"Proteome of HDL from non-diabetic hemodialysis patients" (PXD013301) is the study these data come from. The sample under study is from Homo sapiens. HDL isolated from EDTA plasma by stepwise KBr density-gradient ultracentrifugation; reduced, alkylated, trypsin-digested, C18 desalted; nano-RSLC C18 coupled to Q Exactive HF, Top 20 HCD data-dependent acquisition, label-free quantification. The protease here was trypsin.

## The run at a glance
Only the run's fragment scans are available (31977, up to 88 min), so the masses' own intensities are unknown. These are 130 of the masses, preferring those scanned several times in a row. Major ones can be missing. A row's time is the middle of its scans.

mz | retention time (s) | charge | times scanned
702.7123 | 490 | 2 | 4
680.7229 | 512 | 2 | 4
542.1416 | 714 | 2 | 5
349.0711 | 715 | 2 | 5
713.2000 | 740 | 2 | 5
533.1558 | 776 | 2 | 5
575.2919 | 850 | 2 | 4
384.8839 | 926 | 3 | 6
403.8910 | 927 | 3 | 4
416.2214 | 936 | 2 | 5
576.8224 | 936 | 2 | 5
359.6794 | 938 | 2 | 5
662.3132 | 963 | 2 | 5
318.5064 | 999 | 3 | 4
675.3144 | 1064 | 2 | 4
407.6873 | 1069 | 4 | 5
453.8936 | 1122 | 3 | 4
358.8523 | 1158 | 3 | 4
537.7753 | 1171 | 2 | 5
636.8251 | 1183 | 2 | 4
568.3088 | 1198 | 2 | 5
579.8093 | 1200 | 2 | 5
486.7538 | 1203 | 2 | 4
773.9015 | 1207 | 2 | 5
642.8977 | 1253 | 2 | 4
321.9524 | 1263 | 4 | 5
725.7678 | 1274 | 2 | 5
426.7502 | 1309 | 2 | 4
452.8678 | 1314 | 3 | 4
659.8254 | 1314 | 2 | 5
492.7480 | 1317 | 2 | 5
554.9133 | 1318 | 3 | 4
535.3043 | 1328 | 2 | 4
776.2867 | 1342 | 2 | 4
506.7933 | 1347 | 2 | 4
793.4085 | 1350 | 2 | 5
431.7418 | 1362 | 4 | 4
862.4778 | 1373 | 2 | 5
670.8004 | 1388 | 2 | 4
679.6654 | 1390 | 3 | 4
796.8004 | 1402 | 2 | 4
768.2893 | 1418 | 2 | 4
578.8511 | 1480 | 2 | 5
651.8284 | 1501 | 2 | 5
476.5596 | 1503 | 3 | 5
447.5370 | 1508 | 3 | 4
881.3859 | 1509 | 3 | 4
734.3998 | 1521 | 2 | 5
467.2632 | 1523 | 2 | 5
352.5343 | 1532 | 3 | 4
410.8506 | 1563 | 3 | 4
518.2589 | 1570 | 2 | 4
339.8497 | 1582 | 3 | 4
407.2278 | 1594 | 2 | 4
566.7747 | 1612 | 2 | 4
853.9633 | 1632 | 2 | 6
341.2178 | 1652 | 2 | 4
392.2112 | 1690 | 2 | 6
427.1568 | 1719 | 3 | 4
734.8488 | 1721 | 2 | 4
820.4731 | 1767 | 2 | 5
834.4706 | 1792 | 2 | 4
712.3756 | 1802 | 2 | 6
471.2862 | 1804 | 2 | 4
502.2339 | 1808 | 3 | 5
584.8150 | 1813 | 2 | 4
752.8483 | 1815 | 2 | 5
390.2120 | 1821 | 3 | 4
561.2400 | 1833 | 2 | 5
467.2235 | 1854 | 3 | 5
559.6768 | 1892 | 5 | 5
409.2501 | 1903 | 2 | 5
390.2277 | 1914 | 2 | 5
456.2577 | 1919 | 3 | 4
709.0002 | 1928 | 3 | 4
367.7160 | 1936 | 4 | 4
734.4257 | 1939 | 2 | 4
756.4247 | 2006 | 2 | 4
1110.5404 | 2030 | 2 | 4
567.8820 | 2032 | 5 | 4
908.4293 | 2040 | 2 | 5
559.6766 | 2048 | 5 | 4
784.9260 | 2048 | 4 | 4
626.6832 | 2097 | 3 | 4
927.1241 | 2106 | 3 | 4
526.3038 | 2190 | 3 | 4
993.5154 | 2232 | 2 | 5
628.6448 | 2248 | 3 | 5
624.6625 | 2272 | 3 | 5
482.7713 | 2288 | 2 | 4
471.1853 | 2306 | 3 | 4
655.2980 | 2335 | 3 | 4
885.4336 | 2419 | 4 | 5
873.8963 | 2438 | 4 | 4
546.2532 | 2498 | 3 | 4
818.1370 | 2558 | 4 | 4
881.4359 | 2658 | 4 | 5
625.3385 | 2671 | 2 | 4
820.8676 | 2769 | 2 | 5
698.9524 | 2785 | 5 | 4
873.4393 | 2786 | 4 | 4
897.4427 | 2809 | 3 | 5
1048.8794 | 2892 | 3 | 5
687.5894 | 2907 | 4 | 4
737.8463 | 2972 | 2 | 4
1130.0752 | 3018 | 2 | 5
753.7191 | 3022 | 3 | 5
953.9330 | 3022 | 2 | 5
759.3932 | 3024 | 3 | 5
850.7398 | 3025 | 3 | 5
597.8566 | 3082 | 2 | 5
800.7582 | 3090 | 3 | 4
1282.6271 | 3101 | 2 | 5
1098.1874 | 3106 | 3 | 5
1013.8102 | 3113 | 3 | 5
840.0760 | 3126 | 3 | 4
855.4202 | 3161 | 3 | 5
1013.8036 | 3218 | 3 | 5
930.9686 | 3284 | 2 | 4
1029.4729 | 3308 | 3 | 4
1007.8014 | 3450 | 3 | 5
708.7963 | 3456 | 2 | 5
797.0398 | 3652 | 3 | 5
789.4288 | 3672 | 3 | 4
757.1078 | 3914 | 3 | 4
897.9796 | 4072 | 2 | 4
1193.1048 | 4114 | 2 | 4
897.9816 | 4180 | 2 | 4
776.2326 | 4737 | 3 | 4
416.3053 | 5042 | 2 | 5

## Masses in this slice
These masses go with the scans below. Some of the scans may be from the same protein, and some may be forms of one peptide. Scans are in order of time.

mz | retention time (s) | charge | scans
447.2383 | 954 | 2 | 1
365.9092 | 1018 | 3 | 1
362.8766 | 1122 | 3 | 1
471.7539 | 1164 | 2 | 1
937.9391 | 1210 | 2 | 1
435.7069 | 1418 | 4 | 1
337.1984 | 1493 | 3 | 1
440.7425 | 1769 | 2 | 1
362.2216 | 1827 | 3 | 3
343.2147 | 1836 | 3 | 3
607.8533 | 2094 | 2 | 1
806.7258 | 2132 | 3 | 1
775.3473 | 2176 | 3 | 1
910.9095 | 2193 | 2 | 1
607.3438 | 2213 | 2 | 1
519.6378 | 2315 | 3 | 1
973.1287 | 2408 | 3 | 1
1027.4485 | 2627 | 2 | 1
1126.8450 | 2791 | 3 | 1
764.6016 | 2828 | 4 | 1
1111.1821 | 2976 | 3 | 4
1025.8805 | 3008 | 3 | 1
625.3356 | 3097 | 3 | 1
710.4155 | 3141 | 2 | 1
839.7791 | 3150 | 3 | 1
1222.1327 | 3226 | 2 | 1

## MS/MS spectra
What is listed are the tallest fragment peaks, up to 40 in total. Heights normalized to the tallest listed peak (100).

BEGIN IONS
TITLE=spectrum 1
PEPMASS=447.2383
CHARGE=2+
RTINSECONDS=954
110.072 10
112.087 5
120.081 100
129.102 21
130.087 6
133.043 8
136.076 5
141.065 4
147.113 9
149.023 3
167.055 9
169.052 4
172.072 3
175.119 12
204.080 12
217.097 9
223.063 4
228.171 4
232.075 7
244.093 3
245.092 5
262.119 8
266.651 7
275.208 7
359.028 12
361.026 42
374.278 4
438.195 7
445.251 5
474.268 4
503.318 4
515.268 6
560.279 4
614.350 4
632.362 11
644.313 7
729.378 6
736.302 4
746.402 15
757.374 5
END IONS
Proposed peptides:
- FNEEVKK, 99%
Source protein: Integrin beta-3 (ITGB3, P05106)
Annotated peaks:
  120.081 Imm-F
  129.102 y1-18
  130.087 y1-17
  147.113 y1
  228.171 internal VK
  244.093 internal NE
  245.092 b2-17
  262.119 b2
  275.208 y2
  374.278 y3
  503.318 y4
  614.350 y5-18
  632.362 y5
  729.378 y6-17
  746.402 y6

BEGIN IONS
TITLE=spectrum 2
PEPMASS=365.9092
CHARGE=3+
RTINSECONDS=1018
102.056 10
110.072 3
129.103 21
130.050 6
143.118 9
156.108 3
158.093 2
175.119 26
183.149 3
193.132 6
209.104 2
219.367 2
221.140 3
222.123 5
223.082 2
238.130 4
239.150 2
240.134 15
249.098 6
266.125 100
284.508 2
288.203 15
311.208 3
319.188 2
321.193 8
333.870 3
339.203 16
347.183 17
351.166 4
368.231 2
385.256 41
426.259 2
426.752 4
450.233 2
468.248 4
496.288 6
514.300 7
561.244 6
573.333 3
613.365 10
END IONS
Proposed peptides:
- TLRALRPLR, 90%
Source protein: Sodium channel protein type 10 subunit alpha (SCN10A, Q9Y5Y9) (or a close relative)
Annotated peaks:
  158.093 y1-17
  175.119 y1
  193.132 y3^2
  288.203 y2
  368.231 y3-17
  385.256 y3

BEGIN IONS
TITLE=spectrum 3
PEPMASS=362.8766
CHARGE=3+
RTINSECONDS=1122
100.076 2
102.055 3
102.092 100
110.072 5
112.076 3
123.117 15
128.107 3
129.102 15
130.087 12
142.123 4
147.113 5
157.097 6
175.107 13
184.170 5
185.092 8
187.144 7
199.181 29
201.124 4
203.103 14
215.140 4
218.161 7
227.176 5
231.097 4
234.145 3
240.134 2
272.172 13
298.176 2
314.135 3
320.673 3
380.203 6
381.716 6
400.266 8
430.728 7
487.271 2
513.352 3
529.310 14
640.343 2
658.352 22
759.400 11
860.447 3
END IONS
Proposed peptides:
- LLTTEEKPR, 99%
Source protein: Proline-rich acidic protein 1 (PRAP1, Q96NZ9)
Annotated peaks:
  102.055 Imm-E
  199.181 a2
  227.176 b2
  272.172 y2
  320.673 y5-18^2
  380.203 y6^2
  400.266 y3
  430.728 y7^2
  487.271 y8^2
  529.310 y4
  640.343 y5-18
  658.352 y5
  759.400 y6
  860.447 y7

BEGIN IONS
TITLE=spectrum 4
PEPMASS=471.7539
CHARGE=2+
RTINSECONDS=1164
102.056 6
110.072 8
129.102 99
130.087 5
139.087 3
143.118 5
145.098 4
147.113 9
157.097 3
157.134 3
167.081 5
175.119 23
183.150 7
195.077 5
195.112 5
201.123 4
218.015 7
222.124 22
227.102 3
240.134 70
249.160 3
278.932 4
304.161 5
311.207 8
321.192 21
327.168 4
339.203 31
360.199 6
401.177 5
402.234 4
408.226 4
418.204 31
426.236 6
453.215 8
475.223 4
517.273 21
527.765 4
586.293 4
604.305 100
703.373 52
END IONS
Proposed peptides:
- (pyro)-QKVSVNER, 99%
Source protein: Haptoglobin (HP, P00738)
Annotated peaks:
  102.056 Imm-E
  175.119 y1
  222.124 b2-18
  240.134 b2
  304.161 y2
  311.207 a3
  321.192 b3-18
  339.203 b3
  401.177 y3-17
  408.226 b4-18
  418.204 y3
  426.236 b4
  517.273 y4
  586.293 y5-18
  604.305 y5
  703.373 y6

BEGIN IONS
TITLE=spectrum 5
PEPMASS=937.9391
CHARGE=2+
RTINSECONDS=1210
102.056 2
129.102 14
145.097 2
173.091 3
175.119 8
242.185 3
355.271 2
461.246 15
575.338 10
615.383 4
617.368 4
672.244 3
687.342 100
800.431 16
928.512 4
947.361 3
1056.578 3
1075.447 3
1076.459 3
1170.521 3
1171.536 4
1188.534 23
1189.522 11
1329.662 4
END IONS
Proposed peptides:
- ATEDEGSEQKIPEATNR, 99%
Source protein: Antithrombin-III (SERPINC1, P01008)
Annotated peaks:
  102.056 Imm-E
  145.097 a2
  173.091 b2
  175.119 y1
  242.185 internal KI
  461.246 y4
  672.244 b7-18
  687.342 y6
  800.431 y7
  928.512 y8
  947.361 b9
  1056.578 y9
  1075.447 b10
  1076.459 b10 iso1
  1170.521 b11-18
  1188.534 b11
  1329.662 y12

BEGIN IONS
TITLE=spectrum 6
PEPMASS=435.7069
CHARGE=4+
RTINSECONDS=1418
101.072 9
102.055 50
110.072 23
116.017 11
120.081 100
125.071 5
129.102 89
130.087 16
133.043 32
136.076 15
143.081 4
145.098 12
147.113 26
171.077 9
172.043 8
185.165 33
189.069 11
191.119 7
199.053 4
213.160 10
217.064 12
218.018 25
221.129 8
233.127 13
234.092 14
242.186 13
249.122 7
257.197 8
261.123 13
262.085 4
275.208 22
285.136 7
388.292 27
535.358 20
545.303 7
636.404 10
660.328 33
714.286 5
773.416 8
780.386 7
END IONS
Proposed peptides: unknown

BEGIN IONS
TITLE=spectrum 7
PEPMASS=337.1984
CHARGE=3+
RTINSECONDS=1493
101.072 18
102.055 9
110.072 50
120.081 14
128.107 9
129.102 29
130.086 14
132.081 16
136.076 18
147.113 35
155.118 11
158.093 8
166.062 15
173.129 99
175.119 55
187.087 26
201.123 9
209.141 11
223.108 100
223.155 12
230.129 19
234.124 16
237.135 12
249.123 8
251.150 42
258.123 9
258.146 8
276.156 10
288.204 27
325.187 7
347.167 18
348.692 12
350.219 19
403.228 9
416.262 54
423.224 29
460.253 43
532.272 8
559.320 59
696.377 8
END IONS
Proposed peptides:
- TVLHVLGDR, 99%
Source protein: Megakaryocyte and platelet inhibitory receptor G6b (MPIG6B, O95866)
Annotated peaks:
  110.072 Imm-H
  158.093 y1-17
  173.129 a2
  175.119 y1
  201.123 b2
  347.167 y3
  348.692 y6^2
  350.219 internal VLH
  460.253 y4
  559.320 y5
  696.377 y6

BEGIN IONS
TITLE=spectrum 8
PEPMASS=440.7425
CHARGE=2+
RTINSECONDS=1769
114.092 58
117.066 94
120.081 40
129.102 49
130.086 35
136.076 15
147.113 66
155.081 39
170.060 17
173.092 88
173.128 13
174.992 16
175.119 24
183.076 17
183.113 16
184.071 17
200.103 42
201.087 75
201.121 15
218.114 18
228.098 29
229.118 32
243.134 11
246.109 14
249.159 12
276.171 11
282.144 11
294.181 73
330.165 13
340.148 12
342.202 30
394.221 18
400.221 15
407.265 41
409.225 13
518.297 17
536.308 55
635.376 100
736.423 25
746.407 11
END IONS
Proposed peptides:
- (cam)-STVELFK, 45%
- (cam)-STVEIFK, 45%
Source protein: Serum paraoxonase/arylesterase 1 (PON1, P27169) (or a close relative)
Annotated peaks for the leading candidate:
  117.066 a1
  120.081 Imm-F
  129.102 y1-18
  130.086 y1-17
  147.113 y1
  173.128 internal TV-28
  183.113 internal TV-18
  201.121 internal TV
  218.114 a2
  228.098 b2-18
  229.118 internal VE
  243.134 internal EL
  246.109 b2
  276.171 y2-18
  294.181 y2
  330.165 internal TVE
  342.202 internal VEL
  407.265 y3
  518.297 y4-18
  536.308 y4
  635.376 y5
  736.423 y6

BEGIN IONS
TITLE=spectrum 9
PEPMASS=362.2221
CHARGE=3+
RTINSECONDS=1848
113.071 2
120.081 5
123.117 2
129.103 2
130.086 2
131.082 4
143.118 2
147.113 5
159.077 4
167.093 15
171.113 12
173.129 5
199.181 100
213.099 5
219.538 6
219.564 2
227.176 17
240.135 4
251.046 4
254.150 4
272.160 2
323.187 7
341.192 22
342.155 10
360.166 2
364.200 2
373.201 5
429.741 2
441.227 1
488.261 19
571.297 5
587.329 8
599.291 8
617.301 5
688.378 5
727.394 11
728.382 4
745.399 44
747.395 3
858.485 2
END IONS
Proposed peptides:
- LLIGTVFH(cam)K, 45%
- ILIGTVFH(cam)K, 45%
Source protein: Serum paraoxonase/arylesterase 1 (PON1, P27169) (or a close relative)
Annotated peaks for the leading candidate:
  120.081 Imm-F
  129.103 y1-18
  130.086 y1-17
  131.082 internal GT-28
  143.118 internal IG-28
  147.113 y1
  159.077 internal GT
  171.113 internal IG
  199.181 a2
  227.176 b2
  254.150 internal IGT-18
  272.160 internal IGT
  341.192 y2
  342.155 internal FH(cam)
  364.200 y6-18^2
  373.201 y6^2
  429.741 y7^2
  441.227 internal VFH(cam)
  488.261 y3
  587.329 y4
  688.378 y5
  727.394 y6-18
  745.399 y6
  858.485 y7

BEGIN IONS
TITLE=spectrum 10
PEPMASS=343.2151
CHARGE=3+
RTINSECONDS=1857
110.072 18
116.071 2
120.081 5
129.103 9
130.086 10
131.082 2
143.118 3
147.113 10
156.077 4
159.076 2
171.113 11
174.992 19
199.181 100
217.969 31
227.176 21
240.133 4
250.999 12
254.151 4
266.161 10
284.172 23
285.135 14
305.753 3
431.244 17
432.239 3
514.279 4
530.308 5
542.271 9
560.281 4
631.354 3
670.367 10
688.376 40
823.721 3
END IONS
Proposed peptides:
- LLIGTVFHK, 50%
- ILIGTVFHK, 50%
Source protein: Serum paraoxonase/arylesterase 1 (PON1, P27169) (or a close relative)
Annotated peaks for the leading candidate:
  110.072 Imm-H
  120.081 Imm-F
  129.103 y1-18
  130.086 y1-17
  131.082 internal GT-28
  143.118 internal IG-28
  147.113 y1
  159.076 internal GT
  171.113 internal IG
  199.181 a2
  227.176 b2
  266.161 y2-18
  284.172 y2
  285.135 internal FH
  431.244 y3
  530.308 y4
  631.354 y5
  670.367 y6-18
  688.376 y6

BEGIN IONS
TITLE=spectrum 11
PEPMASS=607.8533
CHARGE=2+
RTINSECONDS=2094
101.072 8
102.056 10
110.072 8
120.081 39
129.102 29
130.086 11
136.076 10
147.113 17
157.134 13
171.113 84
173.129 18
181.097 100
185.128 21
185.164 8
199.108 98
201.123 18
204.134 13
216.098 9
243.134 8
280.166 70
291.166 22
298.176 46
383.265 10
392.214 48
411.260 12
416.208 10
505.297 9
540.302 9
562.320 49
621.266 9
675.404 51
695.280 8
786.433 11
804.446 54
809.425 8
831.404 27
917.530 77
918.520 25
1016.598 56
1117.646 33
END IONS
Proposed peptides:
- PTVLELGITGSK, 99%
Source protein: Serum paraoxonase/arylesterase 1 (PON1, P27169)
Annotated peaks:
  102.056 Imm-E
  129.102 y1-18
  130.086 y1-17
  147.113 y1
  171.113 a2
  173.129 internal TV-28
  181.097 b2-18
  199.108 b2
  201.123 internal TV
  243.134 internal LE
  280.166 b3-18
  291.166 y3
  298.176 b3
  383.265 a4
  392.214 y4
  411.260 b4
  505.297 y5
  540.302 b5
  562.320 y6
  675.404 y7
  786.433 y8-18
  804.446 y8
  917.530 y9
  1016.598 y10
  1117.646 y11

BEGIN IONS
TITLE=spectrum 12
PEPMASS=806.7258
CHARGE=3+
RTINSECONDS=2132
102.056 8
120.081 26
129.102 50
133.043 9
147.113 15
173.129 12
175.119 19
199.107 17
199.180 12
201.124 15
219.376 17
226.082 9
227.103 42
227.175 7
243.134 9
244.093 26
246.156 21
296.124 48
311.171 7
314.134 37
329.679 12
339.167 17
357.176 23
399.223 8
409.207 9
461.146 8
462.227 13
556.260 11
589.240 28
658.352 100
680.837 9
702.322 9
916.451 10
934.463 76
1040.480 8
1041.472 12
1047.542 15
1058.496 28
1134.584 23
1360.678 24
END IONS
Proposed peptides:
- ENLLKDNC(cam)APESIEFPVSEAR, 99%
Source protein: Integrin beta-3 (ITGB3, P05106)
Annotated peaks:
  102.056 a1
  120.081 Imm-F
  133.043 Imm-C(cam)
  173.129 internal SI-28
  175.119 y1
  199.107 internal PE-28
  199.180 internal LL-28
  201.124 internal SI
  226.082 b2-18
  227.103 internal PE
  227.175 internal LL
  243.134 internal IE
  244.093 b2
  246.156 y2
  296.124 internal PES-18
  314.134 internal PES
  329.679 y6^2
  339.167 b3-18
  357.176 b3
  461.146 internal DNC(cam)A
  462.227 y4
  556.260 internal PESIE
  658.352 y6
  680.837 y12^2
  916.451 y8-18
  934.463 y8
  1040.480 b9-18
  1041.472 b9-17
  1047.542 y9
  1058.496 b9
  1134.584 y10
  1360.678 y12

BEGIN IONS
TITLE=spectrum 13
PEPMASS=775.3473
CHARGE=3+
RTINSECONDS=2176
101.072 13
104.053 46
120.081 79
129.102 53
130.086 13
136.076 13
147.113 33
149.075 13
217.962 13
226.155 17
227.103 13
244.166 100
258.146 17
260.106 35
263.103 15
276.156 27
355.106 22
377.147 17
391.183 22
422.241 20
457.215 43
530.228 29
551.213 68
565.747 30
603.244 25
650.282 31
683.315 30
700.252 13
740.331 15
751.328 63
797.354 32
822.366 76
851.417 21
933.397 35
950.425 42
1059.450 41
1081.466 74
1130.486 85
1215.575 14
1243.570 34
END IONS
Proposed peptides:
- NRDAPEGGFDAIMQATVC(cam)DEK, 99%
Source protein: Integrin beta-3 (ITGB3, P05106)
Annotated peaks:
  101.072 Imm-Q
  104.053 Imm-M
  120.081 Imm-F
  129.102 y1-18
  130.086 y1-17
  147.113 y1
  227.103 internal PE
  258.146 y2-18
  260.106 internal MQ
  263.103 internal FD
  276.156 y2
  377.147 internal GGFD
  391.183 y3
  457.215 b4
  530.228 b10^2
  551.213 y4
  565.747 b11^2
  603.244 internal PEGGFD
  650.282 y5
  683.315 b6
  740.331 b7
  751.328 y6
  797.354 b8
  822.366 y7
  933.397 y8-17
  950.425 y8
  1059.450 b10
  1081.466 y9
  1130.486 b11
  1215.575 a12
  1243.570 b12

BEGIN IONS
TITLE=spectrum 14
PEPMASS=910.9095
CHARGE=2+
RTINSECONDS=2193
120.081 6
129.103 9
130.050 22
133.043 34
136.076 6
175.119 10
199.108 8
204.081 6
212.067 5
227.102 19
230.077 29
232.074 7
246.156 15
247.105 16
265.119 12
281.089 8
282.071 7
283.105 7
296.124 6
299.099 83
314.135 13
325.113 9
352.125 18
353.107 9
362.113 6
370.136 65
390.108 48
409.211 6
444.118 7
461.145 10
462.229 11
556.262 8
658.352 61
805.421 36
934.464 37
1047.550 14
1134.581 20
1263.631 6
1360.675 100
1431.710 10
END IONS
Relative to scan 12, this peptide measures about 597.35 Da lighter. Recurring here: scan 12's y1, y2, y4, y6, y8, y9, y10 and y12. Shifted by that mass: scan 12's b9 to 461.145 (b4 here).
Proposed peptides:
- DNC(cam)APESIEFPVSEAR, 99%
Source protein: Integrin beta-3 (ITGB3, P05106)
Annotated peaks:
  120.081 Imm-F
  133.043 Imm-C(cam)
  175.119 y1
  199.108 internal PE-28
  204.081 internal C(cam)A-28
  212.067 b2-18
  227.102 internal PE
  230.077 b2
  232.074 internal C(cam)A
  246.156 y2
  296.124 internal PES-18
  314.135 internal PES
  362.113 a3
  390.108 b3
  444.118 b4-17
  461.145 b4
  462.229 y4
  556.262 internal PESIE
  658.352 y6
  805.421 y7
  934.464 y8
  1047.550 y9
  1134.581 y10
  1263.631 y11
  1360.675 y12
  1431.710 y13

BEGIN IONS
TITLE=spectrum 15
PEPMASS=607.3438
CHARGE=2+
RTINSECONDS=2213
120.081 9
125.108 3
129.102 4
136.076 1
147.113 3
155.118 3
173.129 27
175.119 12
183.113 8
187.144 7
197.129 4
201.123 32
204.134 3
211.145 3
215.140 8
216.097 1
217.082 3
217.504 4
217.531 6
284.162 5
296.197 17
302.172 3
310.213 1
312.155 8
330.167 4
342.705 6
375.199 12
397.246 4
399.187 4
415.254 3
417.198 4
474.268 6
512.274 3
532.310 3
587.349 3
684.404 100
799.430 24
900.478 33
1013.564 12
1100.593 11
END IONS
Proposed peptides:
- LSLTDPLVAER, 99%
Source protein: Platelet glycoprotein Ib beta chain (GP1BB, P13224)
Annotated peaks:
  173.129 a2
  175.119 y1
  183.113 b2-18
  187.144 internal LT-28
  197.129 internal LT-18
  201.123 b2
  211.145 internal PL
  215.140 internal LT
  217.082 internal TD
  284.162 internal SLT-18
  296.197 b3-18
  302.172 internal SLT
  310.213 internal PLV
  312.155 internal LTD-18
  330.167 internal LTD
  342.705 y6^2
  375.199 y3
  397.246 b4-18
  415.254 b4
  417.198 internal SLTD
  474.268 y4
  512.274 b5-18
  587.349 y5
  684.404 y6
  799.430 y7
  900.478 y8
  1013.564 y9
  1100.593 y10

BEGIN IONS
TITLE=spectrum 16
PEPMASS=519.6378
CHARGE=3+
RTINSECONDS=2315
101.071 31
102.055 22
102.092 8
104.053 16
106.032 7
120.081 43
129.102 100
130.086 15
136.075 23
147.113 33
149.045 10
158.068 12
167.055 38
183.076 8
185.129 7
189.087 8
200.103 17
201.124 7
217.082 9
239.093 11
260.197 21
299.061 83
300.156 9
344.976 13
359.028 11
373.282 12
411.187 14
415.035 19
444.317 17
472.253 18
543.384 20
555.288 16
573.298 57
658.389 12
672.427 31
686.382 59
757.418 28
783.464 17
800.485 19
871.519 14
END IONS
Proposed peptides:
- SRLDTLAQEVALLK, 99%
Source protein: Tetranectin (CLEC3B, P05452)
Annotated peaks:
  101.071 Imm-Q
  102.055 Imm-E
  129.102 y1-18
  130.086 y1-17
  147.113 y1
  185.129 internal LA
  189.087 internal DT-28
  200.103 internal AQ
  217.082 internal DT
  260.197 y2
  300.156 internal EVA
  373.282 y3
  444.317 y4
  472.253 b4
  543.384 y5
  555.288 b5-18
  573.298 b5
  658.389 a6
  672.427 y6
  686.382 b6
  757.418 b7
  783.464 y7-17
  800.485 y7
  871.519 y8

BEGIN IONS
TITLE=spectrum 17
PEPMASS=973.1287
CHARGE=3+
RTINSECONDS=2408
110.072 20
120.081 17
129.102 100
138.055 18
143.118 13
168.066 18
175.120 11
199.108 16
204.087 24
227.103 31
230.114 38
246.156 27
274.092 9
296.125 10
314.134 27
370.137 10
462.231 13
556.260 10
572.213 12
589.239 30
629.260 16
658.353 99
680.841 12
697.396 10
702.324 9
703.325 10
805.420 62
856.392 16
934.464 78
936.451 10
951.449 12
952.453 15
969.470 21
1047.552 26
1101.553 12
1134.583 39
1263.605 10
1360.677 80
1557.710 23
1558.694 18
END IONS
Compared with scan 12, the neutral mass is about 499.21 Da heavier. Recurring here: scan 12's y2, y4, y6, y8, y9, y10, y12 and y12^2. Shifted by that mass: that scan's b3 to 856.392 (b7 here), b9 to 1557.710 (b13 here).
Proposed peptides:
- C(pyrocam)DLKENLLKDNC(cam)APESIEFPVSEAR, 70%
Source protein: Integrin beta-3 (ITGB3, P05106), if the peptide is right
Annotated peaks:
  120.081 Imm-F
  175.120 y1
  199.108 internal PE-28
  227.103 internal PE
  246.156 y2
  296.125 internal PES-18
  314.134 internal PES
  462.231 y4
  556.260 internal PESIE
  629.260 b5
  658.353 y6
  680.841 y12^2
  805.420 y7
  856.392 b7
  934.464 y8
  952.453 b8-17
  969.470 b8
  1047.552 y9
  1134.583 y10
  1360.677 y12
  1557.710 b13

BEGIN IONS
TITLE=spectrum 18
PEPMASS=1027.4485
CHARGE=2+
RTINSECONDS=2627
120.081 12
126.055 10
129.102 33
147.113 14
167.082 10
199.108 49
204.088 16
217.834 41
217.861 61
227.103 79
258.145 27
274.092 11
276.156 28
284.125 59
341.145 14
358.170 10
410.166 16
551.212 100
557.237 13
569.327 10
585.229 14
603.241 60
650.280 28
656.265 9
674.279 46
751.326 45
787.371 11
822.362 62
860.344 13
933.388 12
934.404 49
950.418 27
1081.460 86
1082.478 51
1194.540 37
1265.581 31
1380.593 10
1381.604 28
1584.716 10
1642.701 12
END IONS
Against scan 13, this peptide measures about 270.14 Da lighter. Recurring here: scan 13's y1, y2, y4, y5, y6, y7, y8 and y9. Moved by the same mass: scan 13's b11 to 860.344 (b9 here).
Proposed peptides:
- DAPEGGFDAIMQATVC(cam)DEK, 99%
Source protein: Integrin beta-3 (ITGB3, P05106)
Annotated peaks:
  120.081 Imm-F
  129.102 y1-18
  147.113 y1
  199.108 internal PE-28
  227.103 internal PE
  258.145 y2-18
  276.156 y2
  284.125 b3
  341.145 internal PEGG
  551.212 y4
  603.241 internal PEGGFD
  650.280 y5
  656.265 b7-18
  674.279 b7
  751.326 y6
  822.362 y7
  860.344 b9
  933.388 y8-17
  934.404 y17^2
  950.418 y8
  1081.460 y9
  1194.540 y10
  1265.581 y11
  1380.593 y12
  1584.716 y14

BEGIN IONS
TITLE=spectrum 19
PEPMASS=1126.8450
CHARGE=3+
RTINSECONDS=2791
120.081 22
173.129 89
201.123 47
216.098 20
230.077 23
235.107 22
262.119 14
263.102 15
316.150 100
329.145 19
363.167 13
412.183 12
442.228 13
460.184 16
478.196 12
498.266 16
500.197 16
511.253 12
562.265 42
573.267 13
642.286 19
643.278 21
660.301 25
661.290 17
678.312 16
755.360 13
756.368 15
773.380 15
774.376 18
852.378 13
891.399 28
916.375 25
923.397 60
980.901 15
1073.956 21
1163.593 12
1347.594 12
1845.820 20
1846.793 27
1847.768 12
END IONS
Proposed peptides:
- SLDFNTLVDNISVDPETGDLW(diox)VGC(cam)HPNGM(ox)K, 35%
Source protein: Serum paraoxonase/arylesterase 1 (PON1, P27169), if the peptide is right
Annotated peaks:
  120.081 Imm-F
  173.129 a2
  201.123 b2
  216.098 internal NT
  230.077 internal DN
  235.107 internal DF-28
  262.119 internal FN
  263.102 internal DF
  316.150 b3
  329.145 internal VDN
  363.167 internal FNT
  442.228 internal LVDN
  478.196 internal DFNT
  498.266 y5-64
  500.197 internal PETGD
  562.265 y5
  660.301 b6-18
  678.312 b6
  773.380 b7-18
  852.378 y8-64
  891.399 y16-64^2
  916.375 y8
  923.397 y16^2
  980.901 y17^2
  1073.956 y19^2

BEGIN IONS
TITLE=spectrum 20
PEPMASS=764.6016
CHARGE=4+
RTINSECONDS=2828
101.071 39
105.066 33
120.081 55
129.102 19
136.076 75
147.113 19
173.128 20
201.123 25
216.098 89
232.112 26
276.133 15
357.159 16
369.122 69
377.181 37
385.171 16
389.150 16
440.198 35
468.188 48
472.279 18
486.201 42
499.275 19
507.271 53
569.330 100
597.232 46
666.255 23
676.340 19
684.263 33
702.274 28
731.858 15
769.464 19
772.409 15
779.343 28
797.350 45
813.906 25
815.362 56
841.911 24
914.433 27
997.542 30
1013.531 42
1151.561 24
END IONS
Proposed peptides: no confident match

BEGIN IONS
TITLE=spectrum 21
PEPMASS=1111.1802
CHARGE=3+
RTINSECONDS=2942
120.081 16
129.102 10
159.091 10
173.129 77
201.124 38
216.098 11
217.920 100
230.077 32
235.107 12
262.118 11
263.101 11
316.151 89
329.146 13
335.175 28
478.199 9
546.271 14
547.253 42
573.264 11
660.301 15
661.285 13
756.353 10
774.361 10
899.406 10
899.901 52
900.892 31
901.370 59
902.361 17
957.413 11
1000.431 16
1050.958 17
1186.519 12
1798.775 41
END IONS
Proposed peptides:
- SLDFNTLVDNISVDPETGDLWVGC(cam)HPN(deam)GMK, 85%
Source protein: Serum paraoxonase/arylesterase 1 (PON1, P27169)
Annotated peaks:
  120.081 Imm-F
  129.102 y1-18
  159.091 Imm-W
  173.129 a2
  201.124 b2
  216.098 internal NT
  230.077 internal DN
  235.107 internal DF-28
  262.118 internal FN
  263.101 internal DF
  316.151 b3
  329.146 internal VDN
  335.175 y3
  547.253 y5
  660.301 b6-18
  661.285 b6-17
  774.361 b7-17
  899.901 y16^2
  901.370 y8
  957.413 y17^2
  1000.431 y9
  1186.519 y10
  1798.775 y16

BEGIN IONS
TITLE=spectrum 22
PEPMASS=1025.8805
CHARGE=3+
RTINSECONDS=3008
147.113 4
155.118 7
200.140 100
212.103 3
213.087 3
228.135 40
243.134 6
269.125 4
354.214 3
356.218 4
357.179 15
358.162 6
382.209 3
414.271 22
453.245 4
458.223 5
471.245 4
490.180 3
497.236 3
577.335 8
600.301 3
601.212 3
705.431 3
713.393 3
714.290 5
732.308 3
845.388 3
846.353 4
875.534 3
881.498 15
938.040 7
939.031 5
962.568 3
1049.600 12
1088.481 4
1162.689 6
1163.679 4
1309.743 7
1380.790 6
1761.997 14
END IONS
Proposed peptides:
- (cam)-GIETGSEDLEILPNGLAFISSGLKYPGIK, 75%
Source protein: Serum paraoxonase/arylesterase 1 (PON1, P27169), if the peptide is right
Annotated peaks:
  147.113 y1
  200.140 a2
  212.103 internal PN
  228.135 b2
  243.134 internal IE
  269.125 internal PNG
  356.218 internal LEI
  357.179 b3
  358.162 internal EDL
  382.209 internal LPNG
  414.271 y4
  453.245 internal PNGLA
  458.223 b4
  471.245 internal DLEI
  497.236 b5-18
  577.335 y5
  705.431 y6
  846.353 b8
  875.534 y8
  881.498 y17^2
  938.040 y18^2
  962.568 y9
  1049.600 y10
  1088.481 b10
  1162.689 y11
  1309.743 y12
  1380.790 y13
  1761.997 y17

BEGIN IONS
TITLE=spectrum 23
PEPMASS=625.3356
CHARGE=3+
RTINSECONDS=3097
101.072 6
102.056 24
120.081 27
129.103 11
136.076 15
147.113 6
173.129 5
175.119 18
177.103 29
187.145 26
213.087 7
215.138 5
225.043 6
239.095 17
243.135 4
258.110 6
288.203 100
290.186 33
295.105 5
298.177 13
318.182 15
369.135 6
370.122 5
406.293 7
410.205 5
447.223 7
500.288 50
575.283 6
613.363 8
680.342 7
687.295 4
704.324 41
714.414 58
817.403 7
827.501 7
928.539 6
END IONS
Proposed peptides:
- (cam)-FLEQELETITIPDLR, 70%
Source protein: Phospholipid transfer protein (PLTP, P55058), if the peptide is right
Annotated peaks:
  101.072 Imm-Q
  102.056 Imm-E
  120.081 Imm-F
  175.119 y1
  177.103 a1
  187.145 internal TI-28
  213.087 internal PD
  215.138 internal TI
  243.135 internal LE
  258.110 internal EQ
  288.203 y2
  290.186 a2
  298.177 y5-18^2
  318.182 b2
  447.223 b3
  500.288 y4
  575.283 b4
  613.363 y5
  687.295 b5-17
  704.324 b5
  714.414 y6
  817.403 b6
  827.501 y7
  928.539 y8

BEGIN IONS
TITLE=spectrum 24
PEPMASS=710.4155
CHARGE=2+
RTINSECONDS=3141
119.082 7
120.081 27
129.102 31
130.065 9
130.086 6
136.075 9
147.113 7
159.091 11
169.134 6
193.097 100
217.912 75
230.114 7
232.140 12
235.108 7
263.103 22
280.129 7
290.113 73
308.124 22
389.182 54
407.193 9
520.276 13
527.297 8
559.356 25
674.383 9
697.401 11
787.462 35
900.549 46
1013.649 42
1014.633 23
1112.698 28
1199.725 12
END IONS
Proposed peptides:
- (cam)-YSVILLDTLLGR, 85%
Source protein: Pulmonary surfactant-associated protein B (SFTPB, P07988)
Annotated peaks:
  136.075 Imm-Y
  193.097 a1
  232.140 y2
  280.129 a2
  290.113 b2-18
  308.124 b2
  389.182 b3-18
  407.193 b3
  520.276 b4
  559.356 y5
  674.383 y6
  787.462 y7
  900.549 y8
  1112.698 y10
  1199.725 y11

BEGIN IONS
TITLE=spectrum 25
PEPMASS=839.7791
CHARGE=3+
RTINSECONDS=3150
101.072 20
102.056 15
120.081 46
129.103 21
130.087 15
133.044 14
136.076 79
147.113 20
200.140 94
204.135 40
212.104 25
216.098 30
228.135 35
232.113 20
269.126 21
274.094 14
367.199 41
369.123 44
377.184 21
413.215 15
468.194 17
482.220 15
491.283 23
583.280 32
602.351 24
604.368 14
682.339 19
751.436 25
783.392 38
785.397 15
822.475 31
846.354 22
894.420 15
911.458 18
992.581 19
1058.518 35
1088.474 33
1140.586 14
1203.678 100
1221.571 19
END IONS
Proposed peptides:
- (cam)-GIETGSEDLEILPNGLAFISSGLK, 30%
Source protein: Serum paraoxonase/arylesterase 1 (PON1, P27169), if the peptide is right
Annotated peaks:
  102.056 Imm-E
  120.081 Imm-F
  129.103 y1-18
  130.087 y1-17
  147.113 y1
  200.140 a2
  212.104 internal PN
  228.135 b2
  269.126 internal PNG
  491.283 y5
  604.368 y6
  751.436 y7
  822.475 y8
  846.354 b8
  992.581 y10
  1088.474 b10
  1203.678 y12

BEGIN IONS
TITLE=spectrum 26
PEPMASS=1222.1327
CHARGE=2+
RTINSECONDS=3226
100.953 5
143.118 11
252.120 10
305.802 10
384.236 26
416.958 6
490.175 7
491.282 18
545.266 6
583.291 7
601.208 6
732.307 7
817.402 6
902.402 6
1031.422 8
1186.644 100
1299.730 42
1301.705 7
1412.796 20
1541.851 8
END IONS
Proposed peptides:
- GIETGSEDLEILPN(-nh3)GLAFISSGLK, 35%
Source protein: Serum paraoxonase/arylesterase 1 (PON1, P27169), if the peptide is right
Annotated peaks:
  143.118 a2
  491.282 y5
  583.291 internal PN(-nh3)GLAF
  902.402 b9
  1186.644 y12
  1299.730 y13
  1412.796 y14
  1541.851 y15

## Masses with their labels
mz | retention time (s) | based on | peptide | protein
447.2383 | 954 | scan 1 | FNEEVKK | ITGB3
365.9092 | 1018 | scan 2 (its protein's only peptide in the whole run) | TLRALRPLR | SCN10A (or a close relative) (rests on one peptide)
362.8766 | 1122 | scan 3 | LLTTEEKPR | PRAP1
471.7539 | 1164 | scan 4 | (pyro)-QKVSVNER | HP
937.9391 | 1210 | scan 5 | ATEDEGSEQKIPEATNR | SERPINC1
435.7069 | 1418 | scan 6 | unlabelled | -
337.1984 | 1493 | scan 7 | TVLHVLGDR | MPIG6B
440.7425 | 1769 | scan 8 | (cam)-STVELFK (I or L uncertain) | PON1 (or a close relative)
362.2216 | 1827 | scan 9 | LLIGTVFH(cam)K (I or L uncertain) | PON1 (or a close relative)
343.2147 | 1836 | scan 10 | LLIGTVFHK (I or L uncertain) | PON1 (or a close relative)
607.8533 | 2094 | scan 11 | PTVLELGITGSK | PON1
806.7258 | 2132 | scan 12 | ENLLKDNC(cam)APESIEFPVSEAR | ITGB3
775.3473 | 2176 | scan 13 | NRDAPEGGFDAIMQATVC(cam)DEK | ITGB3
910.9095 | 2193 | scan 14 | DNC(cam)APESIEFPVSEAR | ITGB3
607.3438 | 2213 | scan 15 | LSLTDPLVAER | GP1BB
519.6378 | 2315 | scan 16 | SRLDTLAQEVALLK | CLEC3B
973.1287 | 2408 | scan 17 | C(pyrocam)DLKENLLKDNC(cam)APESIEFPVSEAR (uncertain) | ITGB3, if the peptide is right
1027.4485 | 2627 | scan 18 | DAPEGGFDAIMQATVC(cam)DEK | ITGB3
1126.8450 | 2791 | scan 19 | SLDFNTLVDNISVDPETGDLW(diox)VGC(cam)HPNGM(ox)K (only a guess) | PON1, if the peptide is right
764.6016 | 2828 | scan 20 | unlabelled | -
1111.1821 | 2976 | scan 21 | SLDFNTLVDNISVDPETGDLWVGC(cam)HPN(deam)GMK | PON1
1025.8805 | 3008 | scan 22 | (cam)-GIETGSEDLEILPNGLAFISSGLKYPGIK (uncertain) | PON1, if the peptide is right
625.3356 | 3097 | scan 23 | (cam)-FLEQELETITIPDLR (uncertain) | PLTP, if the peptide is right
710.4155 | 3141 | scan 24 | (cam)-YSVILLDTLLGR | SFTPB
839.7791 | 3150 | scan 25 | (cam)-GIETGSEDLEILPNGLAFISSGLK (only a guess) | PON1, if the peptide is right
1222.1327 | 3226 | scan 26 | GIETGSEDLEILPN(-nh3)GLAFISSGLK (only a guess) | PON1, if the peptide is right

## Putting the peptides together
- Scans 1, 12, 13, 14 and 18: 5 peptides of Integrin beta-3 (ITGB3, P05106). These scans cover residues 68-88, 229-235 and 241-261 of its 788 residues. Scan 17 may belong here too.
- Scans 8, 9, 10, 11 and 21: 4 peptides of Serum paraoxonase/arylesterase 1 (PON1, P27169). These scans cover residues 95-106, 139-145, 261-290 and 341-349 of its 355 residues. 2 of the peptides could also come from a close relative. Scans 19, 22, 25 and 26 may belong here too.